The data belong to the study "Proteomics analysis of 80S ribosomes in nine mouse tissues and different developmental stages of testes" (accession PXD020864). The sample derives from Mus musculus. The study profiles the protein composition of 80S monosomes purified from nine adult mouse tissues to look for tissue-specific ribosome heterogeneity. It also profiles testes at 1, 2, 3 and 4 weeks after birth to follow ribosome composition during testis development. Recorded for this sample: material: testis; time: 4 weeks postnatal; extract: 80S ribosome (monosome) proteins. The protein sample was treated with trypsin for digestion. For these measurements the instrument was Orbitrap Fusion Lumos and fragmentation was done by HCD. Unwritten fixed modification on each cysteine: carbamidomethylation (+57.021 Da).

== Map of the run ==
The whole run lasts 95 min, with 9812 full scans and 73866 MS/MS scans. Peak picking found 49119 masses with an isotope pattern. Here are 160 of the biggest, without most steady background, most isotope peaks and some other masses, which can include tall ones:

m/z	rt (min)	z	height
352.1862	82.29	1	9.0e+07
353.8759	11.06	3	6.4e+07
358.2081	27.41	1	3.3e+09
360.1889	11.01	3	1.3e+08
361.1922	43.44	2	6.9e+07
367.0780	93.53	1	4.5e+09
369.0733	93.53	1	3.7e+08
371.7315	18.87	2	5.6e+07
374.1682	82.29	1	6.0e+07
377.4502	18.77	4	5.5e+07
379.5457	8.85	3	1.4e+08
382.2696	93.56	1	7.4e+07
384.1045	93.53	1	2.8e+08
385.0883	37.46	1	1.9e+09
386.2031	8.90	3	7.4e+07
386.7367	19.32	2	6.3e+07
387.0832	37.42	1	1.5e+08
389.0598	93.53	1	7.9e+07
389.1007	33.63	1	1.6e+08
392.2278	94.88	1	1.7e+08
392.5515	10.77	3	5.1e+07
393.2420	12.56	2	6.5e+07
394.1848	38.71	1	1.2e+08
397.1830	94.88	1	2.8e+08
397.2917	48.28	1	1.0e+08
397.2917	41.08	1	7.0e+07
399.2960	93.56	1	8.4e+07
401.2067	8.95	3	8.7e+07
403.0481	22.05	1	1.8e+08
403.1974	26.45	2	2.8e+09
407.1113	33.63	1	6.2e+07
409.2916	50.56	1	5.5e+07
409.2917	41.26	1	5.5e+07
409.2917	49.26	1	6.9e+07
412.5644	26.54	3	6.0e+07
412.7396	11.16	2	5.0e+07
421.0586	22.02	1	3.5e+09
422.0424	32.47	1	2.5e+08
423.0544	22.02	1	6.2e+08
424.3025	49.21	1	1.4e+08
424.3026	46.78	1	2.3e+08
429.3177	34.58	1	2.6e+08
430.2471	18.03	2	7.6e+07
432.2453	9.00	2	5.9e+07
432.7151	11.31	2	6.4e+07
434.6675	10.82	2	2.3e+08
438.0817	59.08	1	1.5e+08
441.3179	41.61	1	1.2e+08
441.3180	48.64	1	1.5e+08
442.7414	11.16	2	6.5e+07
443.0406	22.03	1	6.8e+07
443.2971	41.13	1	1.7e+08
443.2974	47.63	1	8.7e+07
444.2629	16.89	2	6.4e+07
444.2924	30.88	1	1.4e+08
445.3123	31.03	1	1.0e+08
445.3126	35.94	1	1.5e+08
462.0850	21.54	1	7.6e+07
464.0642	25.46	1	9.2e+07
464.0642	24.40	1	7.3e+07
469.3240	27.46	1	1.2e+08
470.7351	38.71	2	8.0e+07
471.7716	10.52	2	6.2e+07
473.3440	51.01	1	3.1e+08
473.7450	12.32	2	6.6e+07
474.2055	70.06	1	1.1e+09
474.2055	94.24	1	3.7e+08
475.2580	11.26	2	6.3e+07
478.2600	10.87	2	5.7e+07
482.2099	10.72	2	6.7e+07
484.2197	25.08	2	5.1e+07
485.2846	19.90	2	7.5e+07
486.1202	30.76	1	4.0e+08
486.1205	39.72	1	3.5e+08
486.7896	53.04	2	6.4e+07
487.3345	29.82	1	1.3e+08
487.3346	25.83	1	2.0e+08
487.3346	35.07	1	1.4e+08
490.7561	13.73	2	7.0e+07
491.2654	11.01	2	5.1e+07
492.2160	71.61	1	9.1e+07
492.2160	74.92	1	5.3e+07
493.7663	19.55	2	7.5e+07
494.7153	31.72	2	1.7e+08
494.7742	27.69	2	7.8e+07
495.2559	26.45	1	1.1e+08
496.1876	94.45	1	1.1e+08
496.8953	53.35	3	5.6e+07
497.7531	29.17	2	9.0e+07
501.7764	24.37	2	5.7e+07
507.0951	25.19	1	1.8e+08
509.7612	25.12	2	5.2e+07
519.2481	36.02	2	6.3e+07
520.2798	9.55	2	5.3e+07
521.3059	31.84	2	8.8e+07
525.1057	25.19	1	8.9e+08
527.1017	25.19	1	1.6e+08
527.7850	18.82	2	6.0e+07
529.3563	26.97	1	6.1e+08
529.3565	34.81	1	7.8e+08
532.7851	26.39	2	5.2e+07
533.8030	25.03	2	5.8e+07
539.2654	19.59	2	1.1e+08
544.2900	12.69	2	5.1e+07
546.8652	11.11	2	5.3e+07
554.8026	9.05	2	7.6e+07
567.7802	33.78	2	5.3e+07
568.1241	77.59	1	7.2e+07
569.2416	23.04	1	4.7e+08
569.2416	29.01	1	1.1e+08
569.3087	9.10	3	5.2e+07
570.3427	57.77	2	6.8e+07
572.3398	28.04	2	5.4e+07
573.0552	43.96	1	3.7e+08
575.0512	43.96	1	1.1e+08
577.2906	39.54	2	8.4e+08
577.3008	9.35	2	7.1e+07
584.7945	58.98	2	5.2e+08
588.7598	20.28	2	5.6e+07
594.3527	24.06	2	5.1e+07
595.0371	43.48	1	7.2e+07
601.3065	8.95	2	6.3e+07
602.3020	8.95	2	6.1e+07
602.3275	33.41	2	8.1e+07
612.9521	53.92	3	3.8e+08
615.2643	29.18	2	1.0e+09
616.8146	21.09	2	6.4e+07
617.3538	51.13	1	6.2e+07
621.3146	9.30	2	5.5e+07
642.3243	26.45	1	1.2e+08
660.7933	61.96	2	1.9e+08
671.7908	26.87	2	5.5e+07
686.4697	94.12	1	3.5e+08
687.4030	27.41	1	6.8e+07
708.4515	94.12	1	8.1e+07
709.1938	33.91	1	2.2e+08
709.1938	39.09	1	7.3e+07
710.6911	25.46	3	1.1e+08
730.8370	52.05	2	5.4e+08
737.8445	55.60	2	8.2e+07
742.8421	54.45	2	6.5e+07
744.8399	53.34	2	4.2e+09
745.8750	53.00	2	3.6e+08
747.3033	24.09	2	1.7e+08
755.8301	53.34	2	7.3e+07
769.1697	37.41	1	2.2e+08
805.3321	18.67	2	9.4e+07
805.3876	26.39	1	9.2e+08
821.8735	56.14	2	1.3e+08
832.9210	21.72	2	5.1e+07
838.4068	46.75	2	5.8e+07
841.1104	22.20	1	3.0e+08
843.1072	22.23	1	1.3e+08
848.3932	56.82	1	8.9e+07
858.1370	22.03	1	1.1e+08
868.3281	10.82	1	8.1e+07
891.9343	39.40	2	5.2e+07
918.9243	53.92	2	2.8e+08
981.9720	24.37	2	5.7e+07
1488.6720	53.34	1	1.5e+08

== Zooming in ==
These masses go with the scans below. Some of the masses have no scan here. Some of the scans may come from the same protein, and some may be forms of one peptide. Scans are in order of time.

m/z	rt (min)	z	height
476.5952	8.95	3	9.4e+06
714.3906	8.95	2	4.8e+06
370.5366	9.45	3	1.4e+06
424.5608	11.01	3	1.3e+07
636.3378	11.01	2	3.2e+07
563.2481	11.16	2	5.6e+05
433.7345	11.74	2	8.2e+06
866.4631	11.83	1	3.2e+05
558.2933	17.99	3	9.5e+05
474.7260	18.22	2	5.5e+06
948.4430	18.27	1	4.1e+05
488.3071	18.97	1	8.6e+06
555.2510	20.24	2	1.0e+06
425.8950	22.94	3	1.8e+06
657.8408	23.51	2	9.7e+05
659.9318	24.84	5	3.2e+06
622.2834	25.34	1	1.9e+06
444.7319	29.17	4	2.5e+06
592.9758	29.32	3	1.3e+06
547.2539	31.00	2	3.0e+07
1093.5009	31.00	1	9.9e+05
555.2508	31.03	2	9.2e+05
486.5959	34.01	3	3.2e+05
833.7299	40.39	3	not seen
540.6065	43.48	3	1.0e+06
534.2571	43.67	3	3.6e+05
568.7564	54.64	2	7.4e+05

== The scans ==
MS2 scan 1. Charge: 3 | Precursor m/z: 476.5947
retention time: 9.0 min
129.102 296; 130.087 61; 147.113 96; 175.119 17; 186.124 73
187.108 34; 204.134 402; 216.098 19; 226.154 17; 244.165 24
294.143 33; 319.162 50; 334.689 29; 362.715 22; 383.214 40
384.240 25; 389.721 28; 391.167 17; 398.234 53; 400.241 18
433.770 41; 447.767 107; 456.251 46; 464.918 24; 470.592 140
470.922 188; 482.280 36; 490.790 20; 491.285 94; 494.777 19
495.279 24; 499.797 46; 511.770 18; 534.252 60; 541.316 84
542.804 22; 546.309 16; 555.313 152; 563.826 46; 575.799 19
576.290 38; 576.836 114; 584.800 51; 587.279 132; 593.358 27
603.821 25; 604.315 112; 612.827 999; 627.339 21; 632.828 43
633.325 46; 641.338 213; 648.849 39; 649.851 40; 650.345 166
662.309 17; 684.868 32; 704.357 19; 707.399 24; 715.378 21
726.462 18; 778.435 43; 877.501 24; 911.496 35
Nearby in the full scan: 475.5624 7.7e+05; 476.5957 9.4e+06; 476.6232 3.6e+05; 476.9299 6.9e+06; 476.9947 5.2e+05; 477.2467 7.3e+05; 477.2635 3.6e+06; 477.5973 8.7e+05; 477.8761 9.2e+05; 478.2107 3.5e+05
Top candidate: RSRPLNAVSQDGK
Probability correct: 0.99
Protein: Y-box-binding protein 3 (Ybx3, Q9JKB3)
What each peak is: 612.827: b11++, 204.134: y2, 129.102: y1-H2O, 641.338: b12++, 470.922: precursor-NH3+++, 555.313: b10++, 470.592: precursor-H2O+++, 604.315: b11-NH3++, 447.767: b8++, 147.113: y1, 491.285: b9++, 186.124: y2-H2O, 130.087: y1-NH3, 534.252: y5, 398.234: b7++, 319.162: y3, 633.325: y6, 778.435: b7-NH3, 632.828: b12-NH3++, 383.214: b3-NH3, 482.280: b9-H2O++, 187.108: y2-NH3, 389.721: b7-NH3++, 593.358: b5-NH3, 603.821: b11-H2O++, 707.399: b6-NH3, 877.501: b8-NH3, 362.715: b6++, 627.339: y12-H2O++, 704.357: y7, 216.098: int(SQ), 400.241: b3, 546.309: b10-H2O++

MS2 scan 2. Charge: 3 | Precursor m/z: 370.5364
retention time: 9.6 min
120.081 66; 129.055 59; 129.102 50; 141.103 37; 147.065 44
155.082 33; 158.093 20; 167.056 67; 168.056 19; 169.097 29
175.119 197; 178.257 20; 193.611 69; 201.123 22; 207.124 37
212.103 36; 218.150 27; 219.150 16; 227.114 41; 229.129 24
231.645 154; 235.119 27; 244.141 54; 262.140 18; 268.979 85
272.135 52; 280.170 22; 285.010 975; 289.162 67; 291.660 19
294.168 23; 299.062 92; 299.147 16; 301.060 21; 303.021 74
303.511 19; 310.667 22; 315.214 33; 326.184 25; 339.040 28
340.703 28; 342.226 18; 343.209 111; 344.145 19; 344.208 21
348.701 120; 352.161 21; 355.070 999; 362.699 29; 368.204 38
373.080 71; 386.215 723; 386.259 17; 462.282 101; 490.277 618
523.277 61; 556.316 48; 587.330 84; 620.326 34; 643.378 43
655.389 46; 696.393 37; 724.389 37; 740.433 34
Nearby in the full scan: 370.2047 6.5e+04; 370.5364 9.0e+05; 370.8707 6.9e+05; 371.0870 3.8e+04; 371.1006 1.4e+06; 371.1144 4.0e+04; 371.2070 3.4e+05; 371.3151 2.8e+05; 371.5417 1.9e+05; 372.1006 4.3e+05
Top candidate: SRVFPHPNR
Probability correct: 0.99
Protein: Y-box-binding protein 3 (Ybx3, Q9JKB3)
What each peak is: 386.215: y3, 490.277: b4, 175.119: y1, 343.209: b3, 462.282: a4, 587.330: b5, 193.611: y3++, 289.162: y2, 120.081: immonium F, 523.277: y4, 244.141: b2, 272.135: y2-NH3, 227.114: b2-NH3, 368.204: y3-H2O, 696.393: a6, 724.389: b6, 620.326: y5, 315.214: a3, 362.699: b6++, 326.184: b3-NH3, 294.168: b5++, 310.667: y5++, 158.093: y1-NH3, 262.140: y4++

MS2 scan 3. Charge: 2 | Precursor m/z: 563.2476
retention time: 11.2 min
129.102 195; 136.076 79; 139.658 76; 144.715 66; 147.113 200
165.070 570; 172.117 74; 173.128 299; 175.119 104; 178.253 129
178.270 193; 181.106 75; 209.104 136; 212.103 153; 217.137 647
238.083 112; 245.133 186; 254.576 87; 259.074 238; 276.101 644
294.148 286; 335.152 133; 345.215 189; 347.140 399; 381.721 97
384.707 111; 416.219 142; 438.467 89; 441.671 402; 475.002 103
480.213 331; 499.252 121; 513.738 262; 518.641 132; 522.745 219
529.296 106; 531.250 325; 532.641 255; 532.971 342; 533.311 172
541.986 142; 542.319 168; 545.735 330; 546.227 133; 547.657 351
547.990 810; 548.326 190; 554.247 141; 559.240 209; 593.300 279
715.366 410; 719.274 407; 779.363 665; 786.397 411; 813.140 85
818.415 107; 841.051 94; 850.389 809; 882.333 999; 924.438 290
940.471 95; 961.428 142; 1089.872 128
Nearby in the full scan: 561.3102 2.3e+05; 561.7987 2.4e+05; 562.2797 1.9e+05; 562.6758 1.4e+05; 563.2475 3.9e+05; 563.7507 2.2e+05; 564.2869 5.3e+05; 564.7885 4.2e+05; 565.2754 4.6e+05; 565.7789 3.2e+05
Top candidate: M(ox)QAGEIGEM(ox)K
Probability correct: 0.99
Protein: Y-box-binding protein 3 (Ybx3, Q9JKB3)
What each peak is: 850.389: y8, 779.363: y7, 276.101: b2, 786.397: y8-CH4SO, 715.366: y7-CH4SO, 347.140: b3, 480.213: y4, 531.250: precursor-CH4SO++, 294.148: y2, 593.300: y5, 259.074: b2-NH3, 147.113: y1, 129.102: y1-H2O, 212.103: b2-CH4SO, 961.428: y9-NH3, 554.247: precursor-H2O++, 529.296: y5-CH4SO

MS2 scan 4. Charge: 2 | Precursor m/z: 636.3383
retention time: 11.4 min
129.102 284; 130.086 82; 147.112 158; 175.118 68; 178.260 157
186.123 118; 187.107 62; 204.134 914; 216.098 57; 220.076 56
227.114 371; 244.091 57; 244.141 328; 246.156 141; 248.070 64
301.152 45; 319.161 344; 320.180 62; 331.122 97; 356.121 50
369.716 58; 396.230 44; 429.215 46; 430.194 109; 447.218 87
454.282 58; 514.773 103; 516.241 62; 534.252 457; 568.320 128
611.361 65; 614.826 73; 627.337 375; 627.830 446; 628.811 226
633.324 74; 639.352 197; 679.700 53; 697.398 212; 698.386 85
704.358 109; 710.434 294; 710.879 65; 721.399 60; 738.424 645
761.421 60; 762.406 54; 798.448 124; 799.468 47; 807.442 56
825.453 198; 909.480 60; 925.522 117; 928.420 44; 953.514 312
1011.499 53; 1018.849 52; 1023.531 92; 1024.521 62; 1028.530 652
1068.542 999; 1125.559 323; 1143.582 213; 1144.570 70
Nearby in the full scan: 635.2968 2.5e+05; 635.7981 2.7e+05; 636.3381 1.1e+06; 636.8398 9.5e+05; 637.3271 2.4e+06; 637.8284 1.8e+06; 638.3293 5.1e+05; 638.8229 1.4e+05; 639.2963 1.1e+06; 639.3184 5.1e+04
Relative to scan 1, the neutral mass is about 156.10 Da lighter. Shared peaks include scan 1's y1, y2, y3, y5, y6 and y7. Moved by the same mass, divided by the ion's charge: scan 1's b3 to 244.141 (b2 here), b7++ to 320.180 (b6++ here), b8++ to 369.716 (b7++ here).
Top candidate: SRPLNAVSQDGK
Probability correct: 0.99
Protein: Y-box-binding protein 3 (Ybx3, Q9JKB3)
What each peak is: 1068.542: b10, 204.134: y2, 1028.530: y10, 738.424: b7, 534.252: y5, 627.830: precursor-NH3++, 627.337: precursor-H2O++, 227.114: b2-NH3, 319.161: y3, 244.141: b2, 1125.559: b11, 953.514: b9, 710.434: a7, 129.102: y1-H2O, 825.453: b8, 639.352: b6, 147.112: y1, 568.320: b5, 186.123: y2-H2O, 925.522: a9, 430.194: y4-NH3, 704.358: y7, 514.773: y10++, 331.122: int(SQD), 447.218: y4, 130.086: y1-NH3, 633.324: y6, 611.361: a6, 320.180: b6++, 187.107: y2-NH3, 516.241: y5-H2O, 721.399: b7-NH3, 369.716: b7++, 454.282: b4, 244.091: int(QD), 216.098: int(SQ), 807.442: b8-H2O, 1011.499: y10-NH3, 429.215: y4-H2O, 301.152: y3-H2O

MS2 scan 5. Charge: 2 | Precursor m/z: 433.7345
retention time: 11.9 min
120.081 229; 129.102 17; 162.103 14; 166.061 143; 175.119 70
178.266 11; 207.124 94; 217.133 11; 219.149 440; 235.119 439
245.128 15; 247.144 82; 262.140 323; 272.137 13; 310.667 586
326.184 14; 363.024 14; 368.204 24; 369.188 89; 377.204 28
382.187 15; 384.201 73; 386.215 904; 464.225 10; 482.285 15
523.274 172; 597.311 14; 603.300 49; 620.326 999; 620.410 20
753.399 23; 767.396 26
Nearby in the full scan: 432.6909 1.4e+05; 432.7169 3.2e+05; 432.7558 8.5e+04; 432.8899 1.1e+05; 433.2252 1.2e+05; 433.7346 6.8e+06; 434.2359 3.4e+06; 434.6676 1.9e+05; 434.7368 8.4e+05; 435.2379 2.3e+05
Against scan 2, this peptide measures about 243.13 Da lighter. Recurring here: that scan's y1, y3, y4, y4++, y5 and y5++. Moved by the same mass: that scan's b4 to 247.144 (b2 here).
Top candidate: VFPHPNR
Probability correct: 0.99
Protein: Y-box-binding protein 3 (Ybx3, Q9JKB3)
What each peak is: 620.326: y5, 386.215: y3, 310.667: y5++, 219.149: a2, 235.119: int(PH), 262.140: y4++, 120.081: immonium F, 523.274: y4, 207.124: int(PH-CO), 369.188: y3-NH3, 247.144: b2, 384.201: y6++, 175.119: y1, 603.300: y5-NH3, 767.396: y6, 368.204: y3-H2O, 382.187: int(FPH), 245.128: int(FP), 326.184: b3-H2O, 272.137: y2-NH3, 217.133: int(FP-CO)

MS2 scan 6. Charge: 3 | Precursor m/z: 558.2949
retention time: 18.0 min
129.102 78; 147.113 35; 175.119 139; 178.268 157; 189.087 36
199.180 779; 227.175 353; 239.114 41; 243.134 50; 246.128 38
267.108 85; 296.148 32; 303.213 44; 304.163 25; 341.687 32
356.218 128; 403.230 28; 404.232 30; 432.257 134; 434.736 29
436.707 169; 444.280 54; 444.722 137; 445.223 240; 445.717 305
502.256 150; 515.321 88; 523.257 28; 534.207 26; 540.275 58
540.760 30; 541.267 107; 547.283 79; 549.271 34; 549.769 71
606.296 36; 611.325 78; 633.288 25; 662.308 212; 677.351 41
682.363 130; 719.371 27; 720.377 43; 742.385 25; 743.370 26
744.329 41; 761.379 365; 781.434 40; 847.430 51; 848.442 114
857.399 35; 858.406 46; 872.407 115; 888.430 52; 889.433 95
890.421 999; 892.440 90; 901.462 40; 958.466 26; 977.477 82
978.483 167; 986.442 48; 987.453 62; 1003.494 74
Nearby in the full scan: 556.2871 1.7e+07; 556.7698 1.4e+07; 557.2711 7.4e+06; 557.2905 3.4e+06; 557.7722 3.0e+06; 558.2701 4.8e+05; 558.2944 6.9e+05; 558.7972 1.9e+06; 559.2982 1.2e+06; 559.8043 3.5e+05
Top candidate: unidentified

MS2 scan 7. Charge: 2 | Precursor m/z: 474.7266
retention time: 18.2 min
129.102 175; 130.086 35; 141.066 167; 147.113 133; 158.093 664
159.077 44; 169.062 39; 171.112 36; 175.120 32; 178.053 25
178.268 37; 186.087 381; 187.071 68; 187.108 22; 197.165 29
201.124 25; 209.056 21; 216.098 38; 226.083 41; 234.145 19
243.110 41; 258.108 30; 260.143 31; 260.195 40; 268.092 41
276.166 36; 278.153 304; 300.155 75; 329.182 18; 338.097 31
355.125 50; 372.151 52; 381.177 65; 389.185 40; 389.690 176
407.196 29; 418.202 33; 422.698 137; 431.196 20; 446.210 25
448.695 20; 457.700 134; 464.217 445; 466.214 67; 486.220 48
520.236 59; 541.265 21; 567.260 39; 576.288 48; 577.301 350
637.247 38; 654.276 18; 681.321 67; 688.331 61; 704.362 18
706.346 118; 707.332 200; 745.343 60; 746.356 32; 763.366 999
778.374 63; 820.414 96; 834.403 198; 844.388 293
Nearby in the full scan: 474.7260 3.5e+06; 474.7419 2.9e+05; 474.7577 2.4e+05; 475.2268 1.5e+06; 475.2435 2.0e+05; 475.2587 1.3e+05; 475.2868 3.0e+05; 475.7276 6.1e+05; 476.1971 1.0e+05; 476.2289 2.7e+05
Top candidate: NAGEIGEMK
Probability correct: 0.99
Protein: a variant or close relative of Y-box-binding protein 3 (Ybx3, Q9JKB3)
What each peak is: 763.366: y7, 158.093: a2, 464.217: y4, 186.087: b2, 577.301: y5, 278.153: y2, 834.403: y8, 129.102: y1-H2O, 147.113: y1, 706.346: y6, 300.155: int(GEI), 187.071: int(GE), 466.214: precursor-NH3++, 688.331: y6-H2O, 372.151: b4, 355.125: b4-NH3, 159.077: int(GE-CO), 243.110: b3, 226.083: b3-NH3, 389.185: y3-H2O, 169.062: b2-NH3, 171.112: int(IG), 130.086: y1-NH3, 260.143: y2-H2O, 258.108: int(AGE), 407.196: y3, 446.210: y4-H2O, 431.196: int(IGEM), 654.276: b7-NH3

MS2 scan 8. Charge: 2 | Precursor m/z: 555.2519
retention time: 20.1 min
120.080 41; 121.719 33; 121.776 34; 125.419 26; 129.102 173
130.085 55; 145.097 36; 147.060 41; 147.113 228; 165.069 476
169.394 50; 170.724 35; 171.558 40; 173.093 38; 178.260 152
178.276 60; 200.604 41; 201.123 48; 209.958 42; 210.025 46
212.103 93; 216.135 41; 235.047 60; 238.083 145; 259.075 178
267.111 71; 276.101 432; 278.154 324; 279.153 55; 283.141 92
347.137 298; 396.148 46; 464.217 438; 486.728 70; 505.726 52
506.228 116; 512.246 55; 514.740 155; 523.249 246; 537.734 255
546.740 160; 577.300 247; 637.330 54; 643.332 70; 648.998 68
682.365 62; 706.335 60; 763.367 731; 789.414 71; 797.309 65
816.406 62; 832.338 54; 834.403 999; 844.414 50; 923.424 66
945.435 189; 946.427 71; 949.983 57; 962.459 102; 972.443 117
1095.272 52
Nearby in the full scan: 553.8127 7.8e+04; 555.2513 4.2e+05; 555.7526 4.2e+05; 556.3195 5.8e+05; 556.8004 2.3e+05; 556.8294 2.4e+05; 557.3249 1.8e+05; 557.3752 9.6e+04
Against scan 3, this peptide measures about 15.99 Da lighter. The peaks in common include scan 3's b2, b3 and y1. Moved by the same mass: that scan's y2 to 278.154, y4 to 464.217, y5 to 577.300, y7 to 763.367, y8 to 834.403.
Top candidate: M(ox)QAGEIGEMK
Probability correct: 0.99
Protein: Y-box-binding protein 3 (Ybx3, Q9JKB3)
What each peak is: 834.403: y8, 763.367: y7, 464.217: y4, 276.101: b2, 278.154: y2, 347.137: b3, 577.300: y5, 523.249: precursor-CH4SO++, 147.113: y1, 945.435: y9-NH3, 259.075: b2-NH3, 129.102: y1-H2O, 546.740: precursor-NH3++, 962.459: y9, 212.103: b2-CH4SO, 283.141: b3-CH4SO, 706.335: y6, 130.085: y1-NH3

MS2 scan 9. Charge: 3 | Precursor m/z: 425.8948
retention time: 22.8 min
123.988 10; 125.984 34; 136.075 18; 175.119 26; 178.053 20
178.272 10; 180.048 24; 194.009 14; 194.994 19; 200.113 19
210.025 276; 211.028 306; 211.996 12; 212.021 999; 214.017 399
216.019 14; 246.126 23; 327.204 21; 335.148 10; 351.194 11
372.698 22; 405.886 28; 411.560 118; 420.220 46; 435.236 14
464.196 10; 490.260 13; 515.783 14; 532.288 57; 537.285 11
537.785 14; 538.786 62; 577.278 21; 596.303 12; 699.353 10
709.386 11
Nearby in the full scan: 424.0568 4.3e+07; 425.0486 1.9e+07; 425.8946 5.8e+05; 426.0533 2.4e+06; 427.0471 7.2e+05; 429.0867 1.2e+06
Top candidate: (carb)-RPQYRPPYR
Probability correct: 0.35
Protein: Y-box-binding protein 3 (Ybx3, Q9JKB3), if the peptide is right
What each peak is: 538.786: y8++, 532.288: y4, 420.220: precursor-NH3+++, 175.119: y1, 372.698: b5++, 200.113: b1, 136.075: immonium Y, 435.236: y3, 490.260: y7++

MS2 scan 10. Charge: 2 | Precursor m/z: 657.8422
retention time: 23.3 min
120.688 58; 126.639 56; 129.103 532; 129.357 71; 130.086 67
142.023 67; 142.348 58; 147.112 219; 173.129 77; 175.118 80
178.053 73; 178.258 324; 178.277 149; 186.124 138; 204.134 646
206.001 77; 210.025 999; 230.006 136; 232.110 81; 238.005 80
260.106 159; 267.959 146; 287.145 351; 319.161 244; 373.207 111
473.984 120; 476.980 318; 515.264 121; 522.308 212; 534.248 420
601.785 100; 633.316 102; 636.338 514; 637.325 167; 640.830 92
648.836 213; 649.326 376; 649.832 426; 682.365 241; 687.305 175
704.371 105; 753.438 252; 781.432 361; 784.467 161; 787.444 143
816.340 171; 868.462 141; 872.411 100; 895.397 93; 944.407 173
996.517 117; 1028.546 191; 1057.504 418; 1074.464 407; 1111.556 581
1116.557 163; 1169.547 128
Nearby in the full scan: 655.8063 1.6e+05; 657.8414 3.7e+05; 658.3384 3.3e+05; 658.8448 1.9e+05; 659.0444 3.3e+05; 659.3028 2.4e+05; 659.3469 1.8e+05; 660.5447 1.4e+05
Relative to scan 4, this peptide measures about 43.01 Da heavier. Recurring here: that scan's y1, y2, y3, y5, y6, y7 and y10. Shifted by that mass: scan 4's b2 to 287.145, b6 to 682.365, b7 to 781.432, b8 to 868.462, b9 to 996.517.
Top candidate: (carb)-SRPLNAVSQDGK
Probability correct: 0.75
Protein: Y-box-binding protein 3 (Ybx3, Q9JKB3), if the peptide is right
What each peak is: 204.134: y2, 1111.556: b10, 129.103: y1-H2O, 649.832: precursor-NH3++ isotope, 534.248: y5, 649.326: precursor-NH3++, 781.432: b7, 287.145: b2, 753.438: a7, 319.161: y3, 682.365: b6, 147.112: y1, 648.836: precursor-H2O++, 1028.546: y10, 868.462: b8, 186.124: y2-H2O, 996.517: b9, 704.371: y7, 633.316: y6, 130.086: y1-NH3

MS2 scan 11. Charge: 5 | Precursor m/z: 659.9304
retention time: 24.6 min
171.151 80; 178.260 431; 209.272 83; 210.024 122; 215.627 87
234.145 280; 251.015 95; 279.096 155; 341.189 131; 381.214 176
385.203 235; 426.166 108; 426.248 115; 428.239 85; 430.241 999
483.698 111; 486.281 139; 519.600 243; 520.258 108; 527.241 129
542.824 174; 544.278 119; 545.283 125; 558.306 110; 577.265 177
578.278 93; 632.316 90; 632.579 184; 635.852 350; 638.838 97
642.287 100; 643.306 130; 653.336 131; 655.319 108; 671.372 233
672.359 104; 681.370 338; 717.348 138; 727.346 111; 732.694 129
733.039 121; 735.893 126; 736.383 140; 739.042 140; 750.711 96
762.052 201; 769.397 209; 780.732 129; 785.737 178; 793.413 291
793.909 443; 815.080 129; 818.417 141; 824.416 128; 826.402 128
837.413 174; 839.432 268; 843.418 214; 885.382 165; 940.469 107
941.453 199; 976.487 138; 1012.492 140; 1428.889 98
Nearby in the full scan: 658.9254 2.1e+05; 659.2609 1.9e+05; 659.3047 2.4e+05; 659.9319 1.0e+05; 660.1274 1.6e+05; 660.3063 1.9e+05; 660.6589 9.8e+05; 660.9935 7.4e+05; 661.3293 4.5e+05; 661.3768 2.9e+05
Top candidate: GPARPRPAPAIGEAEDKENQQAAN(deam)GPNQPSAR
Probability correct: 0.80
Protein: Y-box-binding protein 3 (Ybx3, Q9JKB3), if the peptide is right
What each peak is: 430.241: y4, 793.909: b16++ isotope, 635.852: b13++, 793.413: b16++, 385.203: y7++, 671.372: b14++, 769.397: y7, 762.052: b22+++, 941.453: y9, 785.737: b23+++, 542.824: b11++, 1012.492: y10, 486.281: b10++, 826.402: y8, 735.893: b15++, 727.346: y14++, 558.306: y5, 655.319: y6-NH3, 215.627: y4++

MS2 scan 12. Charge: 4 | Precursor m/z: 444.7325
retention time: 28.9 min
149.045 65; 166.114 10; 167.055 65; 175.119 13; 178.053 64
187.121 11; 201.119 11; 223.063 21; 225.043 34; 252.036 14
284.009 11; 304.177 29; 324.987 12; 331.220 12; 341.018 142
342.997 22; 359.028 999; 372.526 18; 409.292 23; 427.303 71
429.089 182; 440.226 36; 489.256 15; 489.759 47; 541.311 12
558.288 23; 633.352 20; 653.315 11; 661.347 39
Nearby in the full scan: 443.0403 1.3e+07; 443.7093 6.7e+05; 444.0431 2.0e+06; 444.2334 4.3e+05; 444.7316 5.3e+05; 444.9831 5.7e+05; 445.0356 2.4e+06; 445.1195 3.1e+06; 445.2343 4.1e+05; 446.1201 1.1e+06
Top candidate: RFPPYHVGQTFDRR
Probability correct: 0.90
Protein: Y-box-binding protein 3 (Ybx3, Q9JKB3)
What each peak is: 489.759: y8++, 661.347: b5, 440.226: y7++, 304.177: b2, 558.288: y9++, 633.352: a5, 372.526: y9+++, 175.119: y1, 331.220: y2, 201.119: b3++, 166.114: y2++

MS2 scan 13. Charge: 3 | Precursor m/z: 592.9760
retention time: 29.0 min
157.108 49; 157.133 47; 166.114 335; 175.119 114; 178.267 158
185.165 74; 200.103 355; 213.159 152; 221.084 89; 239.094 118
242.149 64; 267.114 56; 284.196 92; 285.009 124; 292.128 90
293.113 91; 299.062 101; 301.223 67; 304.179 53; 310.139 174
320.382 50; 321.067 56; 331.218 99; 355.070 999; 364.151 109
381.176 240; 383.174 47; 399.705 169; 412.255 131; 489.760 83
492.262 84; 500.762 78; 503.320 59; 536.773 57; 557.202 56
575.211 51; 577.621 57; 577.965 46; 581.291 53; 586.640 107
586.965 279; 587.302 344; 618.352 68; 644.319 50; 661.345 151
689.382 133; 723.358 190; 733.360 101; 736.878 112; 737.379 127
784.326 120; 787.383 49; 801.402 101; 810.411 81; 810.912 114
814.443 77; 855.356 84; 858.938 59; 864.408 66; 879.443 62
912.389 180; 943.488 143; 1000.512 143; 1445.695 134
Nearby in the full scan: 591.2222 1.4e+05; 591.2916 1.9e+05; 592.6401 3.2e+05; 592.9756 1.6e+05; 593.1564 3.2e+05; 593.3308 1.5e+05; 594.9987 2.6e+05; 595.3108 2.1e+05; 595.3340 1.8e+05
Top candidate: RFPPYHVGQTFDRR picked at isotope +1
Probability correct: 0.99
Protein: Y-box-binding protein 3 (Ybx3, Q9JKB3)
What each peak is: 587.302: precursor-NH3+++ isotope, 166.114: y2++, 586.965: precursor-NH3+++, 723.358: b12++, 399.705: b6++, 661.345: b5, 1445.695: b12, 737.379: y12++ isotope, 175.119: y1, 810.912: y13++ isotope, 736.878: y12++, 364.151: int(TFD), 586.640: precursor-H2O+++, 801.402: b13++, 331.218: y2, 489.760: y8++, 810.411: y13++, 879.443: y7, 304.179: b2, 644.319: b5-NH3, 157.108: y1-H2O

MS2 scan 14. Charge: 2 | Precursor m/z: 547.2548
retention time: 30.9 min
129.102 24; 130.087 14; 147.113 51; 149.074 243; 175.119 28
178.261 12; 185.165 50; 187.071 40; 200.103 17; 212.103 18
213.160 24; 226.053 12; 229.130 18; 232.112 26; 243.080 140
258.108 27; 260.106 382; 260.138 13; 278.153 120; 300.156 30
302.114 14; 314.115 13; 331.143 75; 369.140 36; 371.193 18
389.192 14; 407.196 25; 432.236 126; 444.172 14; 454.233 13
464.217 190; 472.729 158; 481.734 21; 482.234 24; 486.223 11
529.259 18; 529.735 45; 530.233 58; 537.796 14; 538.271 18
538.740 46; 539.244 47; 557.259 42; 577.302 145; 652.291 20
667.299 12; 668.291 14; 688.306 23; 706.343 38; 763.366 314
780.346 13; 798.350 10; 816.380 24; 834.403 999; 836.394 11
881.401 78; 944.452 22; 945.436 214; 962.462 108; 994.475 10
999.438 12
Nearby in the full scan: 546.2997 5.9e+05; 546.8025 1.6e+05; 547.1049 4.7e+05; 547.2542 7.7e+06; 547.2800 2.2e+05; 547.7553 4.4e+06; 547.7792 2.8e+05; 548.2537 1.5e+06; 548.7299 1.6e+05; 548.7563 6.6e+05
Compared with scan 8, this peptide measures about 15.99 Da lighter. Shared peaks include that scan's y1, y2, y4, y5, y6, y7, y8 and y9. Moved by the same mass: that scan's b2 to 260.106, b3 to 331.143.
Top candidate: MQAGEIGEMK
Probability correct: 0.99
Protein: Y-box-binding protein 3 (Ybx3, Q9JKB3)
What each peak is: 834.403: y8, 260.106: b2, 763.366: y7, 945.436: y9-NH3, 464.217: y4, 472.729: y9-H2O++, 577.302: y5, 243.080: b2-NH3, 278.153: y2, 962.462: y9, 331.143: b3, 147.113: y1, 539.244: precursor-NH3++ isotope, 538.740: precursor-NH3++, 187.071: int(GE), 706.343: y6, 300.156: int(GEI), 258.108: int(AGE), 232.112: a2, 407.196: y3, 482.234: y9++ isotope, 129.102: y1-H2O, 944.452: y9-H2O, 481.734: y9++, 371.193: int(AGEI), 200.103: int(QA), 130.087: y1-NH3, 314.115: b3-NH3, 798.350: b8-H2O

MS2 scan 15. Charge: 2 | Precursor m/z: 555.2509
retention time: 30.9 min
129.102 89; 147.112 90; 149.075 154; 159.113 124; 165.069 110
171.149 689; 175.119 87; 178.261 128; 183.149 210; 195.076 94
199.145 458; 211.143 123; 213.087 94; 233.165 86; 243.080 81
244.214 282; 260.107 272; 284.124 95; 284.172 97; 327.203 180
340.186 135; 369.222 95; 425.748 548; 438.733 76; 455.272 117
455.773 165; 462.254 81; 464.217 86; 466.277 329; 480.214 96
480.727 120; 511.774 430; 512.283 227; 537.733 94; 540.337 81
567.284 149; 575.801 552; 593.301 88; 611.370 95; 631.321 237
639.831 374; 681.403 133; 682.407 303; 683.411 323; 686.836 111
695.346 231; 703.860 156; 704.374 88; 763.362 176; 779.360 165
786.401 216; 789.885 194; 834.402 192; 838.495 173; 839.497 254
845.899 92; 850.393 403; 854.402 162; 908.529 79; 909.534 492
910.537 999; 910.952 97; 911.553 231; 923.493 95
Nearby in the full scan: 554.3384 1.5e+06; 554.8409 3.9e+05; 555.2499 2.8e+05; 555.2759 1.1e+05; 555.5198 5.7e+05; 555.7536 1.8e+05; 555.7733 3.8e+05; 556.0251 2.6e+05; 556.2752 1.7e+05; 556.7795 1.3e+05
Against scan 3, the neutral mass is about 15.99 Da lighter. Shared peaks include that scan's y1, y4, y5, y7 and y8. Moved by the same mass: that scan's b2 to 260.107.
Top candidate: MQAGEIGEM(ox)K
Probability correct: 0.90
Protein: Y-box-binding protein 3 (Ybx3, Q9JKB3)
What each peak is: 850.393: y8, 260.107: b2, 786.401: y8-CH4SO, 779.360: y7, 480.727: y9-H2O++, 480.214: y4, 147.112: y1, 129.102: y1-H2O, 593.301: y5, 243.080: b2-NH3

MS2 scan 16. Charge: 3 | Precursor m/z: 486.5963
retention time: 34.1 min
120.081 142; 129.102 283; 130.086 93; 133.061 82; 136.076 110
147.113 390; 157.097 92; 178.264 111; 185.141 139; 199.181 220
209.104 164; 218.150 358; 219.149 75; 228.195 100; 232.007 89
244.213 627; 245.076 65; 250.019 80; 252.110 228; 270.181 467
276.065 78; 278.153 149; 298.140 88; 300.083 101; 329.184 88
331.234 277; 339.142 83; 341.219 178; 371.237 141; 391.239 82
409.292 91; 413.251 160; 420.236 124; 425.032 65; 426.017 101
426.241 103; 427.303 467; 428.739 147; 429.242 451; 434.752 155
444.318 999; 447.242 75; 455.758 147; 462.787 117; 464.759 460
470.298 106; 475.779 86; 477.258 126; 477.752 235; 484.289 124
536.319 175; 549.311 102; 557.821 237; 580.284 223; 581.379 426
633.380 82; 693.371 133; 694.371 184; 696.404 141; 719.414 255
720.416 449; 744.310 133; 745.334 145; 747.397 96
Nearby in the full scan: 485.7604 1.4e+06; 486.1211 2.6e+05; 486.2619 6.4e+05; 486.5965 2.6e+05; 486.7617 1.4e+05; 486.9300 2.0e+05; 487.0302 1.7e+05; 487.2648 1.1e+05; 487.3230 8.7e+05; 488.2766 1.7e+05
Top candidate: EDVFVHQTAIK(carb)K
Probability correct: 0.35
Protein: Y-box-binding protein 3 (Ybx3, Q9JKB3) (or a close relative), if the peptide is right
What each peak is: 147.113: y1, 129.102: y1-H2O, 557.821: y9++, 434.752: y7++, 120.081: immonium F, 484.289: y8++, 426.241: y7-NH3++, 549.311: y9-NH3++, 130.086: y1-NH3, 475.779: y8-NH3++, 245.076: b2

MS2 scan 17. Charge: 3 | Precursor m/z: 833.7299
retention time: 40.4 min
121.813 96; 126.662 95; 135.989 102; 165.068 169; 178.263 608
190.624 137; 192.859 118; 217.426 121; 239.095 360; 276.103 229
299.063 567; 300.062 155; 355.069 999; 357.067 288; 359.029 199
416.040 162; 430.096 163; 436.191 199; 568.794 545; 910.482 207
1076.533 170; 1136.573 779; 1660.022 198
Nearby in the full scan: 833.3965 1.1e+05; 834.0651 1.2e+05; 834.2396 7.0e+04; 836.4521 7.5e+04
Top candidate: M(ox)QAGEIGEMKDGVPEGTQLQAHR picked at isotope +1
Probability correct: 0.60
Protein: Y-box-binding protein 3 (Ybx3, Q9JKB3), if the peptide is right
What each peak is: 1136.573: y10, 568.794: y10++, 276.103: b2, 910.482: y8, 1076.533: y20++

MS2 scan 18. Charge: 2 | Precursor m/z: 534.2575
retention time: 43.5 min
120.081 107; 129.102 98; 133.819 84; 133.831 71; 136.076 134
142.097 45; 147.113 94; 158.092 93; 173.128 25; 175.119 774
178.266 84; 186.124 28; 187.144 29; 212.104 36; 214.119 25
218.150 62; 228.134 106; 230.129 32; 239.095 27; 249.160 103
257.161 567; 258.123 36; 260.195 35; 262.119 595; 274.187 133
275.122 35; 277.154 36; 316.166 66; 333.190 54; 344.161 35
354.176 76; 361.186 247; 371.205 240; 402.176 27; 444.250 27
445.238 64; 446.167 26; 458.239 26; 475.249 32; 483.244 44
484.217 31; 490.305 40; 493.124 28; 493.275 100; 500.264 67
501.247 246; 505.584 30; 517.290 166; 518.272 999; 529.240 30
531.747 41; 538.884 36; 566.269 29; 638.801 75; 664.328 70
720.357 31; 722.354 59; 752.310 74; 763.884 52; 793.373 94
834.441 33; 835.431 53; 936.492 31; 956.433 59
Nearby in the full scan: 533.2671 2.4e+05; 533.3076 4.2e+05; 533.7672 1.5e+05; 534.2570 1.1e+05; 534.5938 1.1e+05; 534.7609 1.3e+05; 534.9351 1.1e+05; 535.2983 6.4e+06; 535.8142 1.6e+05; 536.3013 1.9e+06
Top candidate: no reliable match

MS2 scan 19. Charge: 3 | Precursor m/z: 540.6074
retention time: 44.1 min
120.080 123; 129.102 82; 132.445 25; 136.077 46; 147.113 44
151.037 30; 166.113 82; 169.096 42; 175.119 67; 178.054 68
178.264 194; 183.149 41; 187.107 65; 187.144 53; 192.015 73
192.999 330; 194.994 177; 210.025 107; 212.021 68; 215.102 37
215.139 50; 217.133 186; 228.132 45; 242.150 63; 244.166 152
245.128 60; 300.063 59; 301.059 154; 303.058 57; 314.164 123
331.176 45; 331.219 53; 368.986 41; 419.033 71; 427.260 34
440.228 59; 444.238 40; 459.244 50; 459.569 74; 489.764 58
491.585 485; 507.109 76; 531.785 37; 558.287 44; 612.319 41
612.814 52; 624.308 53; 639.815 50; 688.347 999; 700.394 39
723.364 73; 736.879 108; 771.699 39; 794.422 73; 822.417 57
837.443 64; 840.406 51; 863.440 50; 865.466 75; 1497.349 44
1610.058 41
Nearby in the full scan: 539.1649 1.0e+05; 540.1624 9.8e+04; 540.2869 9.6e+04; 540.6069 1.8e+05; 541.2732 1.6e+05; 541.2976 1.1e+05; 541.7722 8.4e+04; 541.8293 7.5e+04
Against scan 12, this peptide measures about 156.10 Da lighter. The peaks in common include scan 12's y1, y2, y2++, y7++, y8++ and y9++.
Top candidate: FPPYHVGQTFDRR
Probability correct: 0.99
Protein: Y-box-binding protein 3 (Ybx3, Q9JKB3)
What each peak is: 688.347: y11++, 491.585: y12+++, 217.133: a2, 120.080: immonium F, 736.879: y12++, 166.113: y2++, 723.364: b12++, 175.119: y1, 245.128: b2, 440.228: y7++, 489.764: y8++, 822.417: y6, 331.219: y2, 639.815: y10++, 136.077: immonium Y, 558.287: y9++

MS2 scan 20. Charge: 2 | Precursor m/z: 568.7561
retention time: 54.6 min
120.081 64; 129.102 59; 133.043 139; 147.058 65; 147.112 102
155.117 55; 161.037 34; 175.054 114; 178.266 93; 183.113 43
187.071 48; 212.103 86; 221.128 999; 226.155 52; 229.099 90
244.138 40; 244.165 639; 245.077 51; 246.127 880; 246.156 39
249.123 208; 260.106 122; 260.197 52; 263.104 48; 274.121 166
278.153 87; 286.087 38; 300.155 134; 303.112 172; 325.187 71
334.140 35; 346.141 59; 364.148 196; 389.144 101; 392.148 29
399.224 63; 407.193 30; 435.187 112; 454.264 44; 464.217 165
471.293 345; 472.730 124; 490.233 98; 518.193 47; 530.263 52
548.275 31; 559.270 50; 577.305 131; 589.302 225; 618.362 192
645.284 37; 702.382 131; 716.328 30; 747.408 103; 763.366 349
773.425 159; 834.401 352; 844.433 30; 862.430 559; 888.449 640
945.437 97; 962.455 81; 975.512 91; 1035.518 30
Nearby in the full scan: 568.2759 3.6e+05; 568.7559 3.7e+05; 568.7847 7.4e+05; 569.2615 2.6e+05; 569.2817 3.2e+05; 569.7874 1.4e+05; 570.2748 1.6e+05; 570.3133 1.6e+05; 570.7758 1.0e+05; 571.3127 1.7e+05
Relative to scan 14, the neutral mass is about 43.00 Da heavier. The peaks in common include scan 14's y1, y2, y3, y4, y5, y7, y8 and y9. Moved by the same mass: scan 14's b2 to 303.112.
Top candidate: (carb)-MQAGEIGEMK
Probability correct: 0.90
Protein: Y-box-binding protein 3 (Ybx3, Q9JKB3)
What each peak is: 834.401: y8, 763.366: y7, 303.112: b2, 464.217: y4, 577.305: y5, 472.730: y9-H2O++, 175.054: b1, 147.112: y1, 945.437: y9-NH3, 278.153: y2, 962.455: y9, 147.058: a1, 129.102: y1-H2O, 286.087: b2-NH3, 407.193: y3

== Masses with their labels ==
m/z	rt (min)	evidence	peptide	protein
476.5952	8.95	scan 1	RSRPLNAVSQDGK	Ybx3
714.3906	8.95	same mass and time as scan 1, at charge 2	RSRPLNAVSQDGK	Ybx3
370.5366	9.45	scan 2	SRVFPHPNR	Ybx3
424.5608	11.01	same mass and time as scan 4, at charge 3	SRPLNAVSQDGK	Ybx3
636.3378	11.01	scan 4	SRPLNAVSQDGK	Ybx3
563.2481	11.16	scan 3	M(ox)QAGEIGEM(ox)K	Ybx3
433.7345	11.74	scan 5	VFPHPNR	Ybx3
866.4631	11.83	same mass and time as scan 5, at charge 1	VFPHPNR	Ybx3
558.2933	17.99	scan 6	unassigned	-
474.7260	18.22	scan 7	NAGEIGEMK	a variant or close relative of Ybx3
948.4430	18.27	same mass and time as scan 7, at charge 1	NAGEIGEMK	a variant or close relative of Ybx3
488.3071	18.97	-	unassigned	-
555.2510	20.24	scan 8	M(ox)QAGEIGEMK	Ybx3
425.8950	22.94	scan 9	(carb)-RPQYRPPYR (only a guess)	Ybx3, if the peptide is right
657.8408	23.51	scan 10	(carb)-SRPLNAVSQDGK (uncertain)	Ybx3, if the peptide is right
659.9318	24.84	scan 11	GPARPRPAPAIGEAEDKENQQAAN(deam)GPNQPSAR (uncertain)	Ybx3, if the peptide is right
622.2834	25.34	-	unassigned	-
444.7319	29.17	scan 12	RFPPYHVGQTFDRR	Ybx3
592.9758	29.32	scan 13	RFPPYHVGQTFDRR picked at isotope +1	Ybx3
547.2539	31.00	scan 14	MQAGEIGEMK	Ybx3
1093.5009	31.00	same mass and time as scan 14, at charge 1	MQAGEIGEMK	Ybx3
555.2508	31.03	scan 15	MQAGEIGEM(ox)K	Ybx3
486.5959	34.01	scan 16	EDVFVHQTAIK(carb)K (only a guess)	Ybx3 (or a close relative), if the peptide is right
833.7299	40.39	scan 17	M(ox)QAGEIGEMKDGVPEGTQLQAHR picked at isotope +1 (uncertain)	Ybx3, if the peptide is right
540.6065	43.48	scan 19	FPPYHVGQTFDRR	Ybx3
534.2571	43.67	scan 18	unassigned	-
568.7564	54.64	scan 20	(carb)-MQAGEIGEMK	Ybx3

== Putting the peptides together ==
- Scans 1, 2, 3, 4, 5, 7, 8, 12, 13, 14, 15, 19 and 20: 8 peptides of Y-box-binding protein 3 (Ybx3, Q9JKB3) or of its close relatives. Scans 9, 10, 11, 16 and 17 may belong here too.